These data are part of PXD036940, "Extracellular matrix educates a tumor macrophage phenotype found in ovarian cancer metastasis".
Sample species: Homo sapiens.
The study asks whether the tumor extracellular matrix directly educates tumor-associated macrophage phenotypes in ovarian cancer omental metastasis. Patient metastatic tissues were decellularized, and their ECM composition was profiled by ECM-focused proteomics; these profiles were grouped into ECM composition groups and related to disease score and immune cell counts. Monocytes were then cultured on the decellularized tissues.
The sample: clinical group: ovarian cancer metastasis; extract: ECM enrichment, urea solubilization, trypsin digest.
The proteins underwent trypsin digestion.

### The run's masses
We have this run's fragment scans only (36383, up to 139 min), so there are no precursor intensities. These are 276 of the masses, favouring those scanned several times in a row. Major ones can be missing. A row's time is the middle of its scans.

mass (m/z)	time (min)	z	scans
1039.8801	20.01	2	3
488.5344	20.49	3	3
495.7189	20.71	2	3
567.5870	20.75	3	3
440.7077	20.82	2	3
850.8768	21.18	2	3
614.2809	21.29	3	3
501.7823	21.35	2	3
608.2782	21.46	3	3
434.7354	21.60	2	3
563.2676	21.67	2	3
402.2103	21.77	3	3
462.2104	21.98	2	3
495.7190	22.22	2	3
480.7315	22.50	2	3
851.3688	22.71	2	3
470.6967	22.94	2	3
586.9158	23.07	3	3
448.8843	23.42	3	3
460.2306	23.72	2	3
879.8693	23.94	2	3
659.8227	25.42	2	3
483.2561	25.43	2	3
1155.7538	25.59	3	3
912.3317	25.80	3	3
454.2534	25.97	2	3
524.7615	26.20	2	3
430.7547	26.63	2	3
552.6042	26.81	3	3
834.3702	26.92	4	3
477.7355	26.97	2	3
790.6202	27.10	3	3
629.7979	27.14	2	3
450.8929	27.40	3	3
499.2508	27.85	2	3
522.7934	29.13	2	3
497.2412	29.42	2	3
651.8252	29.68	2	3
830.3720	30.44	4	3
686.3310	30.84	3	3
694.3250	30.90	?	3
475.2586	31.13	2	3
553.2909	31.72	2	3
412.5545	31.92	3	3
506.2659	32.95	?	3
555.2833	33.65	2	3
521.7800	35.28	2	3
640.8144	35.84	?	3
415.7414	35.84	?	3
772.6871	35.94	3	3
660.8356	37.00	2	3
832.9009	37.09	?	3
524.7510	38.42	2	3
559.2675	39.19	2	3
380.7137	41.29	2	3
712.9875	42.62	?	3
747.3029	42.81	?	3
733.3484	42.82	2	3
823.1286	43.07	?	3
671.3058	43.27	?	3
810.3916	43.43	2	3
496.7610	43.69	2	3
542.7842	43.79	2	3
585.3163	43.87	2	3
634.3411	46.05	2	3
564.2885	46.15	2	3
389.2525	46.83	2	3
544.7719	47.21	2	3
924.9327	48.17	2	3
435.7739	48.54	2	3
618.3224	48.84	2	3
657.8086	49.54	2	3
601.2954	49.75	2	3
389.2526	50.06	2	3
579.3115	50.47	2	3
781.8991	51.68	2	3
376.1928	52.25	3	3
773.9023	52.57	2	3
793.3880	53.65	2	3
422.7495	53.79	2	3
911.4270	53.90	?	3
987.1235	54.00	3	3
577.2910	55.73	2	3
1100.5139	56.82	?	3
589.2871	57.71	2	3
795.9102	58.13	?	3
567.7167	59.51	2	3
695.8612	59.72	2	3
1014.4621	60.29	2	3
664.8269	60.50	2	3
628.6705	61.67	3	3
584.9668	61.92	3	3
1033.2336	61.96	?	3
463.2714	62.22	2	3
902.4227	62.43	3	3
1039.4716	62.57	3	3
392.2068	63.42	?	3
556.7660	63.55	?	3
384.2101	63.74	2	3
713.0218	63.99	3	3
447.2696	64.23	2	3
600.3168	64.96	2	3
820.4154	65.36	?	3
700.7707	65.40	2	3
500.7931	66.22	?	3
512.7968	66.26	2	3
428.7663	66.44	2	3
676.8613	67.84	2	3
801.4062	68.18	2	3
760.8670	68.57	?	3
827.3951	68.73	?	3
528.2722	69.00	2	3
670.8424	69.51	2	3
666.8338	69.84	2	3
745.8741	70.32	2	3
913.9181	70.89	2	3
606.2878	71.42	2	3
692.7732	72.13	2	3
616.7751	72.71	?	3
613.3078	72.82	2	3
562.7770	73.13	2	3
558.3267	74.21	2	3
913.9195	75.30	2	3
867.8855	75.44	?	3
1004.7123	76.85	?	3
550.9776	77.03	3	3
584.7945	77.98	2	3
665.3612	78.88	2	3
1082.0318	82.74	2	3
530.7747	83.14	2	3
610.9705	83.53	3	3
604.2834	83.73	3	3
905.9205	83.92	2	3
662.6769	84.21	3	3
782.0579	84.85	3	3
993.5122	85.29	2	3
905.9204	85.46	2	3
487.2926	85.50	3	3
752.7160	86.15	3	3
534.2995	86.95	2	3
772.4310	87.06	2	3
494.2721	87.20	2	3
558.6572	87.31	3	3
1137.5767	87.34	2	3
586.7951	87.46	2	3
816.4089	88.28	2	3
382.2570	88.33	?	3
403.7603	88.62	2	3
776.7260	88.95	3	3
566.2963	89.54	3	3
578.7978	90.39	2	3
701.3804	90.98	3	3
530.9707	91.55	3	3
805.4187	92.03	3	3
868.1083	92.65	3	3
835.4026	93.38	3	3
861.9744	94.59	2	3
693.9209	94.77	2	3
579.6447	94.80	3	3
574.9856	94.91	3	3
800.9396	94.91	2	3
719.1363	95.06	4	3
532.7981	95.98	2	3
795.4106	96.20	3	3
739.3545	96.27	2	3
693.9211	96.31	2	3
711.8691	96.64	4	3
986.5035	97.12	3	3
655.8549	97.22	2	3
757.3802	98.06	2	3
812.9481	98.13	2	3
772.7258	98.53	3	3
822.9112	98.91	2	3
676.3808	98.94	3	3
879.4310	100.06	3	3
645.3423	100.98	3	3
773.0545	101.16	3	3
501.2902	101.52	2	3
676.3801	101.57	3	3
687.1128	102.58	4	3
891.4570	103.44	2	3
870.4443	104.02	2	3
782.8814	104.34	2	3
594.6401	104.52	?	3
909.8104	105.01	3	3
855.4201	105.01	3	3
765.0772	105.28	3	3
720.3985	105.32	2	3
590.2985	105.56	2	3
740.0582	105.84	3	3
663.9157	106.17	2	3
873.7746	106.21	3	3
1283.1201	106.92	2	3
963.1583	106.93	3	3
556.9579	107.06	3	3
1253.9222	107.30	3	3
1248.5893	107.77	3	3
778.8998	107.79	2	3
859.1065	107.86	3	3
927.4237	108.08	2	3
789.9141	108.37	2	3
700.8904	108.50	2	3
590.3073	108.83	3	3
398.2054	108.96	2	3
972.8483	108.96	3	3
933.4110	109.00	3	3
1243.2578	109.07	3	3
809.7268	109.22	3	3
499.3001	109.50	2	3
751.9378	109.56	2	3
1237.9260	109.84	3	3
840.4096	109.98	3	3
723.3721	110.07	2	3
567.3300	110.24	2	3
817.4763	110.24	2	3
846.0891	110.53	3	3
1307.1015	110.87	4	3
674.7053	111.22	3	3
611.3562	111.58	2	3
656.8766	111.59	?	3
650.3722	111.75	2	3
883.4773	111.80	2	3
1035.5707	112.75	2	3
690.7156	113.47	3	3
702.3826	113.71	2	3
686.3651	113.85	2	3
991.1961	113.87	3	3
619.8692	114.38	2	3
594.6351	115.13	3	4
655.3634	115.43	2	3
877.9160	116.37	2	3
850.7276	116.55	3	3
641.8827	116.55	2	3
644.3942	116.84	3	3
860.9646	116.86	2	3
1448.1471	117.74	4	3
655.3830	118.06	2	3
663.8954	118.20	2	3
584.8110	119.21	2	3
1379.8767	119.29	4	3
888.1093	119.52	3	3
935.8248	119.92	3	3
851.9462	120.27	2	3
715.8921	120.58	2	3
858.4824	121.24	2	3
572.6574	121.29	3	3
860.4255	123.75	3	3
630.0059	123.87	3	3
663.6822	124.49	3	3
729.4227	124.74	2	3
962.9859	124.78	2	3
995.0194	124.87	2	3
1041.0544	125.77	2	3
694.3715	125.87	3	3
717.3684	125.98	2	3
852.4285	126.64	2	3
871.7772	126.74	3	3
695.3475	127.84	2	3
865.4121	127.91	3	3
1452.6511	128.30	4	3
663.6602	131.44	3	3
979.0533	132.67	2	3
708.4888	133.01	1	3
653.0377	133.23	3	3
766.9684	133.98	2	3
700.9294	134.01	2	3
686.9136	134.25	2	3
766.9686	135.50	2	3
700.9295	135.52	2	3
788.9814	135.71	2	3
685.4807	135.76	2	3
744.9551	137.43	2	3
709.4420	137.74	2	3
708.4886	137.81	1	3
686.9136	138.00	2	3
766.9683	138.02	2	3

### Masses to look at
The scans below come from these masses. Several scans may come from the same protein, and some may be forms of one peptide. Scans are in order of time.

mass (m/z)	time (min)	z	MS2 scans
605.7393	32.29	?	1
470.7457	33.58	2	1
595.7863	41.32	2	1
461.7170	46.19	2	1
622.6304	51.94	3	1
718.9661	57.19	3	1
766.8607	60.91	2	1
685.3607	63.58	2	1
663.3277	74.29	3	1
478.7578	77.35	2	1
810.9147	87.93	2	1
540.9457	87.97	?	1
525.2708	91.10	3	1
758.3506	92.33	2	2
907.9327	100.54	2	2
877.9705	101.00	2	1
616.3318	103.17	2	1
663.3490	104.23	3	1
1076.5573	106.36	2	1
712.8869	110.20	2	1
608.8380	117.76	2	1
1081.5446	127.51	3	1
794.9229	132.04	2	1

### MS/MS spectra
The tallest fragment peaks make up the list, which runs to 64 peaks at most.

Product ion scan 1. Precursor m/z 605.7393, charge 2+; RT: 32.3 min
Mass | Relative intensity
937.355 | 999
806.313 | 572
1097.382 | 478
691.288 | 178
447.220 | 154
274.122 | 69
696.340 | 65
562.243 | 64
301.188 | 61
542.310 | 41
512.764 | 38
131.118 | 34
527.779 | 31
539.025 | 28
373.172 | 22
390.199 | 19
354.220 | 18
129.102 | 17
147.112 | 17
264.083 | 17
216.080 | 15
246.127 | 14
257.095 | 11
Peak identities: 147.112 = y1, 390.199 = y3, 447.220 = y4, 562.243 = y5, 691.288 = y6, 806.313 = y7, 937.355 = y8, 1097.382 = y9, 274.122 = b2, 129.102 = y1-H2O, 373.172 = y3-NH3, 246.127 = a2
Plausible peptides: {"IC(+57.02)MDEDGNEK": "high"}
Source protein: von Willebrand factor (VWF, P04275)

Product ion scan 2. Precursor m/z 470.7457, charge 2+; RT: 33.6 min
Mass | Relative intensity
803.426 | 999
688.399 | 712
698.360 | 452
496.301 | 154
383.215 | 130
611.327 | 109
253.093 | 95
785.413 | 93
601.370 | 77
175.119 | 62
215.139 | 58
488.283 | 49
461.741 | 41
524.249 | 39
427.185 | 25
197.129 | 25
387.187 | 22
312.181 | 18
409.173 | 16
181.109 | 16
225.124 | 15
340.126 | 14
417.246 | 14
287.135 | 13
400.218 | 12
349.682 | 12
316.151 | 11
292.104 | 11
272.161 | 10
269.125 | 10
Peak identities: 175.119 = y1, 417.246 = y3, 488.283 = y4, 601.370 = y5, 688.399 = y6, 803.426 = y7, 253.093 = b2, 340.126 = b3, 524.249 = b5, 287.135 = y2-NH3, 400.218 = y3-NH3, 785.413 = y7-H2O, 461.741 = p-H2O^2, 272.161 = internal-SLA, 316.151 = internal-DSL, 387.187 = internal-DSLA
Plausible peptides: {"HDSLAIER": "high"}
Source protein: Signal peptidase complex subunit 2 (SPCS2, Q15005)

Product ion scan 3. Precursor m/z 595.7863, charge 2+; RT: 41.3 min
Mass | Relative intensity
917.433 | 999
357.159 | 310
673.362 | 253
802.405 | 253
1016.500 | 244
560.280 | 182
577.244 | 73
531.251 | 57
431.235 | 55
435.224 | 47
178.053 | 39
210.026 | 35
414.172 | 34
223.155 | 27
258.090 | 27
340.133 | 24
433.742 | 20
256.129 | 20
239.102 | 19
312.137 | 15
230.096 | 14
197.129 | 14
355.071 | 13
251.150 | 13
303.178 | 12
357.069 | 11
Peak identities: 303.178 = y2, 431.235 = y3, 560.280 = y4, 673.362 = y5, 802.405 = y6, 917.433 = y7, 1016.500 = y8, 256.129 = b3-H2O
Plausible peptides: {"SSVDELEQQR": "high"}
Source protein: von Willebrand factor (VWF, P04275)

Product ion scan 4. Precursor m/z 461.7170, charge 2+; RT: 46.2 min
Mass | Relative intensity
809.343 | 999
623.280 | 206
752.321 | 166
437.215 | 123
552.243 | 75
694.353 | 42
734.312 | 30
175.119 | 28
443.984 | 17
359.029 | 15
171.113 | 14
Peak identities: 175.119 = y1, 437.215 = y3, 552.243 = y4, 623.280 = y5, 752.321 = y6, 809.343 = y7, 171.113 = b2, 734.312 = y6-H2O
Plausible peptides: {"IGEADFN(+0.98)R": "high"}
Source protein: von Willebrand factor (VWF, P04275)

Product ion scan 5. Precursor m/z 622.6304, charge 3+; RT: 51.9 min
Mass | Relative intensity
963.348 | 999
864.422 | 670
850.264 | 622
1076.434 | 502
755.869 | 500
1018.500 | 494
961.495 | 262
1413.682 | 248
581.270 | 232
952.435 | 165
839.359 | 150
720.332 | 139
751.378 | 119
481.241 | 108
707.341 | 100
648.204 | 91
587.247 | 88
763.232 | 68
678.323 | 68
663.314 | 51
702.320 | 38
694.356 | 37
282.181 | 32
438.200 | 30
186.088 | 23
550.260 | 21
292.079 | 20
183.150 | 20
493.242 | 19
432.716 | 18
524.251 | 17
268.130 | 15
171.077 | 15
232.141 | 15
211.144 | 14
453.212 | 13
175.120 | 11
Peak identities: 175.120 = y1, 232.141 = y2, 524.251 = y4, 581.270 = y5, 694.356 = y6, 751.378 = y7, 864.422 = y8, 432.716 = y8^2, 481.241 = y9^2, 1018.500 = y10, 1413.682 = y14, 707.341 = y14^2, 755.869 = y15^2, 186.088 = b2, 453.212 = b5, 720.332 = b8, 702.320 = b8-H2O, 171.077 = internal-P(+15.99)G, 268.130 = internal-P(+15.99)GP, 438.200 = internal-P(+15.99)GPP(+15.99)G, 493.242 = internal-PP(+15.99)GPQ, 550.260 = internal-PP(+15.99)GPQG
Plausible peptides: {"GQP(+15.99)GPP(+15.99)GPQGPP(+15.99)GIGYEGR": "low", "GQP(+15.99)GPPGP(+15.99)QGPP(+15.99)GIGYEGR": "very low"}
The site of the modification is ambiguous.
Source protein: Collagen alpha-1(XVIII) chain (COL18A1, P39060), if the peptide is right

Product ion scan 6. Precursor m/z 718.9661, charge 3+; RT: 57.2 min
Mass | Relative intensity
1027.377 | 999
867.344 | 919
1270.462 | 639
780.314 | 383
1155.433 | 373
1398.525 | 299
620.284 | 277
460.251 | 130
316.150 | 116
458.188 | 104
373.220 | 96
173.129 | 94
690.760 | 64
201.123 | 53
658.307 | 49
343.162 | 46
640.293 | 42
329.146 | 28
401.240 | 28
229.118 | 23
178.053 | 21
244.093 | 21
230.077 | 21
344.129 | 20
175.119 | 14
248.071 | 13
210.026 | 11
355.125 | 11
Peak identities: 175.119 = y1, 373.220 = y3, 460.251 = y4, 620.284 = y5, 780.314 = y6, 867.344 = y7, 1027.377 = y8, 1155.433 = y9, 1270.462 = y10, 1398.525 = y11, 201.123 = b2, 316.150 = b3, 658.307 = b6, 690.760 = y11-H2O^2, 640.293 = b6-H2O, 173.129 = a2, 229.118 = internal-ID, 230.077 = internal-ND, 244.093 = internal-QD, 248.071 = internal-C(+57.02)S, 329.146 = internal-NDV, 343.162 = internal-DIN, 458.188 = internal-DIND
Plausible peptides: {"SIDINDVQDQC(+57.02)SC(+57.02)C(+57.02)SPTR": "high"}
Source protein: von Willebrand factor (VWF, P04275)

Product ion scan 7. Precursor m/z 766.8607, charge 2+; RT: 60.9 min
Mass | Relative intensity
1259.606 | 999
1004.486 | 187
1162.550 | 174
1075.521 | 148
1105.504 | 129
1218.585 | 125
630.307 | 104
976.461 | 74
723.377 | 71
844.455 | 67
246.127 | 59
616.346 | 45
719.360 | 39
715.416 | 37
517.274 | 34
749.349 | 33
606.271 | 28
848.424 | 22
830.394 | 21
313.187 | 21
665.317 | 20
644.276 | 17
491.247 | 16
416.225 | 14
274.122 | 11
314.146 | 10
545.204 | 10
Peak identities: 416.225 = y4, 517.274 = y5, 616.346 = y6, 715.416 = y7, 844.455 = y8, 1004.486 = y9, 1075.521 = y10, 1162.550 = y11, 1259.606 = y12, 630.307 = y12^2, 274.122 = b2, 246.127 = a2, 545.204 = internal-PSAC(+57.02)E, 644.276 = internal-PSAC(+57.02)EV
Plausible peptides: {"C(+57.02)LPSAC(+57.02)EVVTGSPR": "high"}
Source protein: von Willebrand factor (VWF, P04275)
Likely interfering peptide: IAQLEEQLDNETK [z=2] - 313.187 = b3, 491.247 = y4, 606.271 = y5, 719.360 = y6, 976.461 = y8, 1105.504 = y9, 1218.585 = y10

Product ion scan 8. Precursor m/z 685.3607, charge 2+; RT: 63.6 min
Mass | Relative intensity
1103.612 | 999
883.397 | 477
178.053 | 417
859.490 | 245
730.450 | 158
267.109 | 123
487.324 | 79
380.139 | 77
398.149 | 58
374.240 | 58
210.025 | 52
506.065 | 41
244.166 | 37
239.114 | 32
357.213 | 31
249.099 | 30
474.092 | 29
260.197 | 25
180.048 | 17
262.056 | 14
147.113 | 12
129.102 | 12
Peak identities: 147.113 = y1, 260.197 = y2, 374.240 = y3, 487.324 = y4, 730.450 = y7, 859.490 = y8, 1103.612 = y10, 267.109 = b2, 398.149 = b3, 883.397 = b8, 129.102 = y1-H2O, 357.213 = y3-NH3, 249.099 = b2-H2O, 380.139 = b3-H2O, 239.114 = a2
Plausible peptides: {"HEMIESGVINLK": "high"}
Source protein: ATP synthase F(1) complex subunit beta, mitochondrial (ATP5F1B, P06576)

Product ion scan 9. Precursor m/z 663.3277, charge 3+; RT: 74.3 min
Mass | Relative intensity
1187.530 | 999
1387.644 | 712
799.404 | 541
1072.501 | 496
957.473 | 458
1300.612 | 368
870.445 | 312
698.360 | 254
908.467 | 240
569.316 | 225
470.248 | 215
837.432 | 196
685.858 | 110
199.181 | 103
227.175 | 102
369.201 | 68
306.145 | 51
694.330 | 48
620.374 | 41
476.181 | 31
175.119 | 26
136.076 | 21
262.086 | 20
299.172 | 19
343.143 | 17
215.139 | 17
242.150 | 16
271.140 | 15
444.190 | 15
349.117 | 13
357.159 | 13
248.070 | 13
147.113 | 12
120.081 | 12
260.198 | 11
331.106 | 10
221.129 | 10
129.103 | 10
Peak identities: 175.119 = y1, 369.201 = y3, 470.248 = y4, 569.316 = y5, 698.360 = y6, 799.404 = y7, 870.445 = y8, 957.473 = y9, 1072.501 = y10, 1187.530 = y11, 1300.612 = y12, 1387.644 = y13, 694.330 = y13^2, 227.175 = b2, 199.181 = a2, 215.139 = internal-LT, 248.070 = internal-C(+57.02)S, 262.086 = internal-TC(+57.02), 331.106 = internal-TC(+57.02)S-H2O, 349.117 = internal-TC(+57.02)S, 476.181 = internal-C(+57.02)SLN(+0.98)
Plausible peptides: {"ILLTC(+57.02)SLN(+0.98)DSATEVTGHR": "high"}
Source protein: Basigin (BSG, P35613)

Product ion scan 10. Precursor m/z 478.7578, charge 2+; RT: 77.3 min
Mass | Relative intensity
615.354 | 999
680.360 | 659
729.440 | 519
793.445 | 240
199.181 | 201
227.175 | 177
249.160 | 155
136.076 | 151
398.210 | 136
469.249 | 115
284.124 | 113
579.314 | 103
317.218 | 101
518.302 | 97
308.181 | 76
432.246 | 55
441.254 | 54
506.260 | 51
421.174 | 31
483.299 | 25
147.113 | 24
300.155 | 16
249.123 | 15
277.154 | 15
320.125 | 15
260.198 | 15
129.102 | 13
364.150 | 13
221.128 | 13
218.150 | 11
Peak identities: 147.113 = y1, 260.198 = y2, 317.218 = y3, 432.246 = y4, 579.314 = y5, 680.360 = y6, 793.445 = y7, 277.154 = b2, 129.102 = y1-H2O, 249.160 = a2, 320.125 = internal-FDG, 364.150 = internal-TFD, 421.174 = internal-TFDG, 136.076 = Y immonium
Plausible peptides: {"YLTFDGLK": "high"}
Source protein: von Willebrand factor (VWF, P04275)

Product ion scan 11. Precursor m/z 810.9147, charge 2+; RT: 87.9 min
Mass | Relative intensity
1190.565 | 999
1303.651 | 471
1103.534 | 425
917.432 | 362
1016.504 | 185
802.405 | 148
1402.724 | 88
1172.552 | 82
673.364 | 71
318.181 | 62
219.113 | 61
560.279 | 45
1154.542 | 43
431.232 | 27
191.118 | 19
Compared with scan 3, the neutral mass is about 430.26 Da heavier. Shared peaks include scan 3's y3, y4, y5, y6, y7 and y8.
Peak identities: 431.232 = y3, 560.279 = y4, 673.364 = y5, 802.405 = y6, 917.432 = y7, 1016.504 = y8, 1103.534 = y9, 1190.565 = y10, 1303.651 = y11, 1402.724 = y12, 219.113 = b2, 318.181 = b3, 1172.552 = y10-H2O, 191.118 = a2
Plausible peptides: {"AFVLSSVDELEQQR": "high"}
Source protein: von Willebrand factor (VWF, P04275)

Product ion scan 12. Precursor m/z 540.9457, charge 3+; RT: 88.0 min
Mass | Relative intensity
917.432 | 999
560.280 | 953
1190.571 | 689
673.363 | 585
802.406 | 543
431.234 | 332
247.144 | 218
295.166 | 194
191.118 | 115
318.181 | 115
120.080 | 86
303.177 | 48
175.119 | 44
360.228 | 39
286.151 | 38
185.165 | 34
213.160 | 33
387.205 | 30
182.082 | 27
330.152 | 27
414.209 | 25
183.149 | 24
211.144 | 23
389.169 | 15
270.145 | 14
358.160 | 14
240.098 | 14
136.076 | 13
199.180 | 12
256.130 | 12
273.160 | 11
The same neutral mass as scan 11, at another charge and at about the same time. Recurring here: scan 11's b3, y3, y4, y5, y6 and y7.
Peak identities: 175.119 = y1, 303.177 = y2, 431.234 = y3, 560.280 = y4, 673.363 = y5, 802.406 = y6, 917.432 = y7, 318.181 = b3, 286.151 = y2-NH3, 414.209 = y3-NH3, 191.118 = a2, 185.165 = internal-VL-CO, 213.160 = internal-VL, 247.144 = internal-FV, 358.160 = internal-DEL, 360.228 = internal-FVL, 389.169 = internal-SSVD, 120.080 = F immonium
Plausible peptides: {"AFVLSSVDELEQQR": "high"}
Source protein: von Willebrand factor (VWF, P04275)

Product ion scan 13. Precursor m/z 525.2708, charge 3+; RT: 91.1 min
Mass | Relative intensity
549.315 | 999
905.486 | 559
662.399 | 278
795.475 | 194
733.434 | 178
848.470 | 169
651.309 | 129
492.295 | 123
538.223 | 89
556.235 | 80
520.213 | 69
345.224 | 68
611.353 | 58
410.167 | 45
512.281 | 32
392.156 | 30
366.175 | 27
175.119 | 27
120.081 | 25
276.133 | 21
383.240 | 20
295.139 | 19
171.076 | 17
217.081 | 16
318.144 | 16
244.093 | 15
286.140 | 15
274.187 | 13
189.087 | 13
Peak identities: 175.119 = y1, 274.187 = y2, 345.224 = y3, 492.295 = y4, 549.315 = y5, 662.399 = y6, 733.434 = y7, 848.470 = y8, 905.486 = y9, 244.093 = b3, 556.235 = b6, 410.167 = b5-H2O, 538.223 = b6-H2O, 651.309 = b7-H2O, 276.133 = internal-GFA, 286.140 = internal-IGD, 120.081 = F immonium
Plausible peptides: {"EGGPSQIGDALGFAVR": "high"}
Source protein: von Willebrand factor (VWF, P04275)

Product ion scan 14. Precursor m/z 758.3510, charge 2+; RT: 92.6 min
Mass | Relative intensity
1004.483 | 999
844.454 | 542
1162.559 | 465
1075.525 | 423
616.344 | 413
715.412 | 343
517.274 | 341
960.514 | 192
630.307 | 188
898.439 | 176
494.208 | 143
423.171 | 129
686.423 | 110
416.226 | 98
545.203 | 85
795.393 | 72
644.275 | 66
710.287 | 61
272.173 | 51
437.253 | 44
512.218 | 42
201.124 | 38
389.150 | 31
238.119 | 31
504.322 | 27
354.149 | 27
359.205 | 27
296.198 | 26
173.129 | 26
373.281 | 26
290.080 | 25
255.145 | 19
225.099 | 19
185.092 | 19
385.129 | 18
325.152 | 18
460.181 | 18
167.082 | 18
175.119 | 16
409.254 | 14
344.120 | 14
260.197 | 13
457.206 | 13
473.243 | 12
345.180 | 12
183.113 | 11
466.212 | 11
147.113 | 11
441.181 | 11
Against scan 7, the neutral mass is about 17.02 Da lighter. Shared peaks include that scan's y5, y6, y7, y8, y9, y10, y11 and y12^2.
Peak identities: 175.119 = y1, 272.173 = y2, 359.205 = y3, 416.226 = y4, 517.274 = y5, 616.344 = y6, 715.412 = y7, 844.454 = y8, 1004.483 = y9, 1075.525 = y10, 1162.559 = y11, 630.307 = y12^2, 354.149 = b3, 441.181 = b4, 512.218 = b5, 255.145 = y2-NH3, 423.171 = b4-H2O, 494.208 = b5-H2O, 167.082 = internal-PS-H2O, 173.129 = internal-VT-CO, 183.113 = internal-VT-H2O, 185.092 = internal-PS, 201.124 = internal-VT, 290.080 = internal-C(+57.02)E, 345.180 = internal-VTGS, 389.150 = internal-C(+57.02)EV, 545.203 = internal-PSAC(+57.02)E, 644.275 = internal-PSAC(+57.02)EV
Plausible peptides: {"C(+39.99)LPSAC(+57.02)EVVTGSPR": "medium"}
Source protein: von Willebrand factor (VWF, P04275), if the peptide is right

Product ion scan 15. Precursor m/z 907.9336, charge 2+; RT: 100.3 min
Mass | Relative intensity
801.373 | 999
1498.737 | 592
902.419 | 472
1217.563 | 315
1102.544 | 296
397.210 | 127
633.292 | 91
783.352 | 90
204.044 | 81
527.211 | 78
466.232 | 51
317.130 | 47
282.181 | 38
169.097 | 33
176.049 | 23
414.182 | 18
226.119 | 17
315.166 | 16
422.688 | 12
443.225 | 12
Peak identities: 633.292 = y5, 801.373 = y7, 902.419 = y8, 1102.544 = y10, 1217.563 = y11, 1498.737 = y14, 204.044 = b1, 317.130 = b2, 414.182 = b3, 783.352 = y7-H2O, 176.049 = a1, 169.097 = internal-PA, 282.181 = internal-IPA, 397.210 = internal-PALD, 527.211 = internal-PANED
Plausible peptides: {"(+43.01)-C(+57.02)IPALDSLTPANEDQK": "fairly high"}
Source protein: 60 kDa heat shock protein, mitochondrial (HSPD1, P10809)

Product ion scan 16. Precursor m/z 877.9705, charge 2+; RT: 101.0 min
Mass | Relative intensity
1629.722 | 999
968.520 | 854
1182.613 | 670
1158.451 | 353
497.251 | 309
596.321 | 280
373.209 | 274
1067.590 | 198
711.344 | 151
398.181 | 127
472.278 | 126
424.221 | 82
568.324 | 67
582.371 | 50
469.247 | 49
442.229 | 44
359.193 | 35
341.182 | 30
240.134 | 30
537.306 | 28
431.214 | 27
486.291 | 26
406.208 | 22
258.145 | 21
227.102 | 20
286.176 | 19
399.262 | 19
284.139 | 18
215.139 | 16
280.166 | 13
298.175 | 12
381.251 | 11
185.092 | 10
Peak identities: 373.209 = y3, 472.278 = y4, 968.520 = y8, 1067.590 = y9, 1182.613 = y10, 258.145 = b3, 359.193 = b4, 240.134 = b3-H2O, 341.182 = b4-H2O, 442.229 = b5-H2O, 215.139 = internal-IT, 227.102 = internal-PE, 284.139 = internal-PW, 398.181 = internal-PWN, 431.214 = internal-TTID, 497.251 = internal-VPWN, 596.321 = internal-PWNVV
Plausible peptides: {"GSITTIDVPWNVVPEK": "fairly high"}
Source protein: von Willebrand factor (VWF, P04275)

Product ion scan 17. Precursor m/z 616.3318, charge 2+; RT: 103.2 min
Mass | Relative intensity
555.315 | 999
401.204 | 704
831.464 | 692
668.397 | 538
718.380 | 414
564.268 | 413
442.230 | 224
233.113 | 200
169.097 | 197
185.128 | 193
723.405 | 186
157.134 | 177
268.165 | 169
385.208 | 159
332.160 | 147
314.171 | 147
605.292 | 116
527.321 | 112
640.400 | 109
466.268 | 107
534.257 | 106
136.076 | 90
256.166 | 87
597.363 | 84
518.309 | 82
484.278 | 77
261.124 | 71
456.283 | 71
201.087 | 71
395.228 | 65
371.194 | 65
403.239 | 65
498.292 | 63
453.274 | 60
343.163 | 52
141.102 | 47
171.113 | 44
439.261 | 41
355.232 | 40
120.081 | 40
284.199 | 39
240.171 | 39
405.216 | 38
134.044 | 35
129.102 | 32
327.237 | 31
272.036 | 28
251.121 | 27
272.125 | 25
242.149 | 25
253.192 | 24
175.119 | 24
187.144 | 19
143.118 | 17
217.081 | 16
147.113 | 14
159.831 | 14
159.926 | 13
Peak identities: 134.044 = y1, 233.113 = y2, 401.204 = y4, 564.268 = y5, 185.128 = b2, 256.166 = b3, 385.208 = b4, 498.292 = b5, 555.315 = b6, 668.397 = b7, 831.464 = b8, 157.134 = a2, 527.321 = a6, 640.400 = a7, 141.102 = internal-PA-CO, 143.118 = internal-LG-CO, 169.097 = internal-PA, 171.113 = internal-LG, 201.087 = internal-AE, 261.124 = internal-YP, 268.165 = internal-PAV, 284.199 = internal-LGI, 314.171 = internal-IAE, 332.160 = internal-YPA, 371.194 = internal-AELG, 136.076 = Y immonium
Plausible peptides: {"AIAELGIYPAVD": "high"}
Source protein: ATP synthase F(1) complex subunit beta, mitochondrial (ATP5F1B, P06576)

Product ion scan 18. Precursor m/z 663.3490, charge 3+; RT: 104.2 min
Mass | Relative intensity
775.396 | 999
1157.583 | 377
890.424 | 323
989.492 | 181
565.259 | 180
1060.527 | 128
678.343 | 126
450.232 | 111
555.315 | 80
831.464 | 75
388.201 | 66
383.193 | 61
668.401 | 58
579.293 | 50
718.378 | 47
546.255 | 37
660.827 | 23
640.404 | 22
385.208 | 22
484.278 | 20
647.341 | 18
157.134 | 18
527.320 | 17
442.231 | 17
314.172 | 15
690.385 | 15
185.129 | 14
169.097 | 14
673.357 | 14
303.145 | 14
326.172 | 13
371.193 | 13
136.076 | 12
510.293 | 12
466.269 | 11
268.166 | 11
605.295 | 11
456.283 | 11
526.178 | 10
Relative to scan 17, this peptide measures about 756.38 Da heavier. The peaks in common include scan 17's b2, b4, b6, b7 and b8. Moved by the same mass: that scan's y1 to 890.424 (y8 here), y2 to 989.492 (y9 here), y4 to 1157.583 (y11 here).
Peak identities: 450.232 = y4, 565.259 = y5, 678.343 = y6, 775.396 = y7, 388.201 = y7^2, 890.424 = y8, 989.492 = y9, 1060.527 = y10, 1157.583 = y11, 579.293 = y11^2, 660.827 = y12^2, 185.129 = b2, 385.208 = b4, 555.315 = b6, 668.401 = b7, 831.464 = b8, 157.134 = a2, 527.320 = a6, 640.404 = a7, 169.097 = internal-PA, 268.166 = internal-PAV, 314.172 = internal-IAE, 326.172 = internal-DPL, 371.193 = internal-AELG, 383.193 = internal-PAVD, 136.076 = Y immonium
Plausible peptides: {"AIAELGIYPAVDPLDSTSR": "high"}
Source protein: ATP synthase F(1) complex subunit beta, mitochondrial (ATP5F1B, P06576)

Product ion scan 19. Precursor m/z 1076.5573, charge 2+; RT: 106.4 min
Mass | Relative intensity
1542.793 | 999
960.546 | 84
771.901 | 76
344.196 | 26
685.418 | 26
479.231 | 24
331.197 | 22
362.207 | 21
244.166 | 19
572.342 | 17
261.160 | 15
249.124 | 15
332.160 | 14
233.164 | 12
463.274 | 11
Peak identities: 244.166 = y2, 331.197 = y3, 572.342 = y5, 685.418 = y6, 960.546 = y8, 1542.793 = y13, 771.901 = y13^2, 261.160 = b2, 362.207 = b3, 344.196 = b3-H2O, 233.164 = a2, 249.124 = internal-FT
Plausible peptides: {"IFTFTPQNNEFQLQLSPK": "fairly high"}
Source protein: von Willebrand factor (VWF, P04275)

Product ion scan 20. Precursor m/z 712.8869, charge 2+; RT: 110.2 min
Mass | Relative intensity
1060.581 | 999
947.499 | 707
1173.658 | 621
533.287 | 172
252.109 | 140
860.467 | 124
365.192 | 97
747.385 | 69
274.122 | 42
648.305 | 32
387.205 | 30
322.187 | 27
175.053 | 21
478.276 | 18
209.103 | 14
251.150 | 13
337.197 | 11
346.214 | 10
Peak identities: 533.287 = y4, 648.305 = y5, 747.385 = y6, 860.467 = y7, 947.499 = y8, 1060.581 = y9, 1173.658 = y10, 252.109 = b2, 365.192 = b3, 478.276 = b4, 337.197 = a3, 251.150 = internal-HL
Plausible peptides: {"(+43.01)-AHLLSLVDVMQR": "fairly high"}
Source protein: von Willebrand factor (VWF, P04275)

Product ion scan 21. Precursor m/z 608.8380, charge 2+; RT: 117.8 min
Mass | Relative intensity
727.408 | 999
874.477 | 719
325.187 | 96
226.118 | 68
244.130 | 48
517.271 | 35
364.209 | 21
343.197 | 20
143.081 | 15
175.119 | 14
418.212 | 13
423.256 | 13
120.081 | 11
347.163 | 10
Peak identities: 175.119 = y1, 347.163 = y3, 517.271 = y5, 727.408 = y7, 364.209 = y7^2, 874.477 = y8, 143.081 = b1, 244.130 = b2, 343.197 = b3, 226.118 = b2-H2O, 325.187 = b3-H2O, 120.081 = F immonium
Plausible peptides: {"(+43.01)-VTVFPIGIGDR": "fairly high"}
Source protein: von Willebrand factor (VWF, P04275)

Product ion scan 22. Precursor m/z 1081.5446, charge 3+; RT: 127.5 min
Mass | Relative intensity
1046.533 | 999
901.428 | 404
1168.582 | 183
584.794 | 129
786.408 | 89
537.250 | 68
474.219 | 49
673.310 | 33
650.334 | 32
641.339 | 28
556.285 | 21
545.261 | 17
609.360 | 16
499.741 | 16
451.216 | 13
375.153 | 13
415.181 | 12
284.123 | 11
Peak identities: 537.250 = y5, 650.334 = y6, 1046.533 = y10, 375.153 = b3, 474.219 = b4, 545.261 = b5, 673.310 = b6, 901.428 = b8, 451.216 = b8^2, 499.741 = b9^2, 556.285 = b10^2, 1168.582 = b11, 584.794 = b11^2, 641.339 = b12^2, 284.123 = internal-PAD, 415.181 = internal-LDAD, 609.360 = internal-PLGILD
Plausible peptides: {"(+43.01)-GHHVAQLDPLGILDADLDSSVPADIISSTDK": "low"}
Source protein: 2-oxoglutarate dehydrogenase complex component E1 (OGDH, Q02218), if the peptide is right

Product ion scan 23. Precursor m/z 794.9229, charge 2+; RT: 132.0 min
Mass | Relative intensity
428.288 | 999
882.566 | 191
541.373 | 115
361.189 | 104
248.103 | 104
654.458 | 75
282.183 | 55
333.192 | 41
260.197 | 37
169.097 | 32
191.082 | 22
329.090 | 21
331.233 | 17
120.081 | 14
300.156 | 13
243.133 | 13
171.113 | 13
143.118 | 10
Peak identities: 260.197 = y2, 331.233 = y3, 428.288 = y4, 541.373 = y5, 654.458 = y6, 882.566 = y8, 191.082 = b1, 248.103 = b2, 361.189 = b3, 333.192 = a3, 143.118 = internal-GL-CO, 169.097 = internal-PA, 171.113 = internal-GL, 243.133 = internal-LE, 282.183 = internal-IPA, 300.156 = internal-GLE, 120.081 = F immonium
Plausible peptides: {"(+43.01)-FGLEGC(+57.02)EVLIPALK": "fairly high"}
Source protein: 2-oxoglutarate dehydrogenase complex component E1 (OGDH, Q02218)

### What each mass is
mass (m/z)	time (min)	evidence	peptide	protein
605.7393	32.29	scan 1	IC(+57.02)MDEDGNEK	VWF
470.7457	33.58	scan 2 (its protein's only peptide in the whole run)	HDSLAIER	SPCS2 (rests on one peptide)
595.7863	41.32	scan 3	SSVDELEQQR	VWF
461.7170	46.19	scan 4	IGEADFN(+0.98)R	VWF
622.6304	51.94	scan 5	GQP(+15.99)GPP(+15.99)GPQGPP(+15.99)GIGYEGR (uncertain)	COL18A1, if the peptide is right
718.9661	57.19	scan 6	SIDINDVQDQC(+57.02)SC(+57.02)C(+57.02)SPTR	VWF
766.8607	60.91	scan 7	C(+57.02)LPSAC(+57.02)EVVTGSPR	VWF
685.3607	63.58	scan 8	HEMIESGVINLK	ATP5F1B
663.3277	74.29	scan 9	ILLTC(+57.02)SLN(+0.98)DSATEVTGHR	BSG
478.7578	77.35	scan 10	YLTFDGLK	VWF
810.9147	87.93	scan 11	AFVLSSVDELEQQR	VWF
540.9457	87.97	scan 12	AFVLSSVDELEQQR	VWF
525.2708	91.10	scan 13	EGGPSQIGDALGFAVR	VWF
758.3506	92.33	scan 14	C(+39.99)LPSAC(+57.02)EVVTGSPR (uncertain)	VWF, if the peptide is right
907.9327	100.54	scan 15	(+43.01)-C(+57.02)IPALDSLTPANEDQK	HSPD1
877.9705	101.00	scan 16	GSITTIDVPWNVVPEK	VWF
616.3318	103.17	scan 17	AIAELGIYPAVD	ATP5F1B
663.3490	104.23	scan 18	AIAELGIYPAVDPLDSTSR	ATP5F1B
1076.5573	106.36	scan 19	IFTFTPQNNEFQLQLSPK	VWF
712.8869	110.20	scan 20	(+43.01)-AHLLSLVDVMQR	VWF
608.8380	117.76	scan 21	(+43.01)-VTVFPIGIGDR	VWF
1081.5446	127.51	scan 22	(+43.01)-GHHVAQLDPLGILDADLDSSVPADIISSTDK (only a guess)	OGDH, if the peptide is right
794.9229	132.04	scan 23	(+43.01)-FGLEGC(+57.02)EVLIPALK	OGDH

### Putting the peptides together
- Scans 1, 3, 4, 6, 7, 10, 11, 12, 13, 16, 19, 20 and 21: 12 peptides of von Willebrand factor (VWF, P04275). These scans cover residues 875-882, 1437-1450, 1509-1516, 1736-1779, 1820-1830, 1878-1887, 2058-2075, 2494-2507 and 2761-2778 of its 2813 residues. Scan 14 may belong here too.
- Scans 8, 17 and 18: 3 peptides of ATP synthase F(1) complex subunit beta, mitochondrial (ATP5F1B, P06576). These scans cover residues 248-259 and 388-406 of its 529 residues.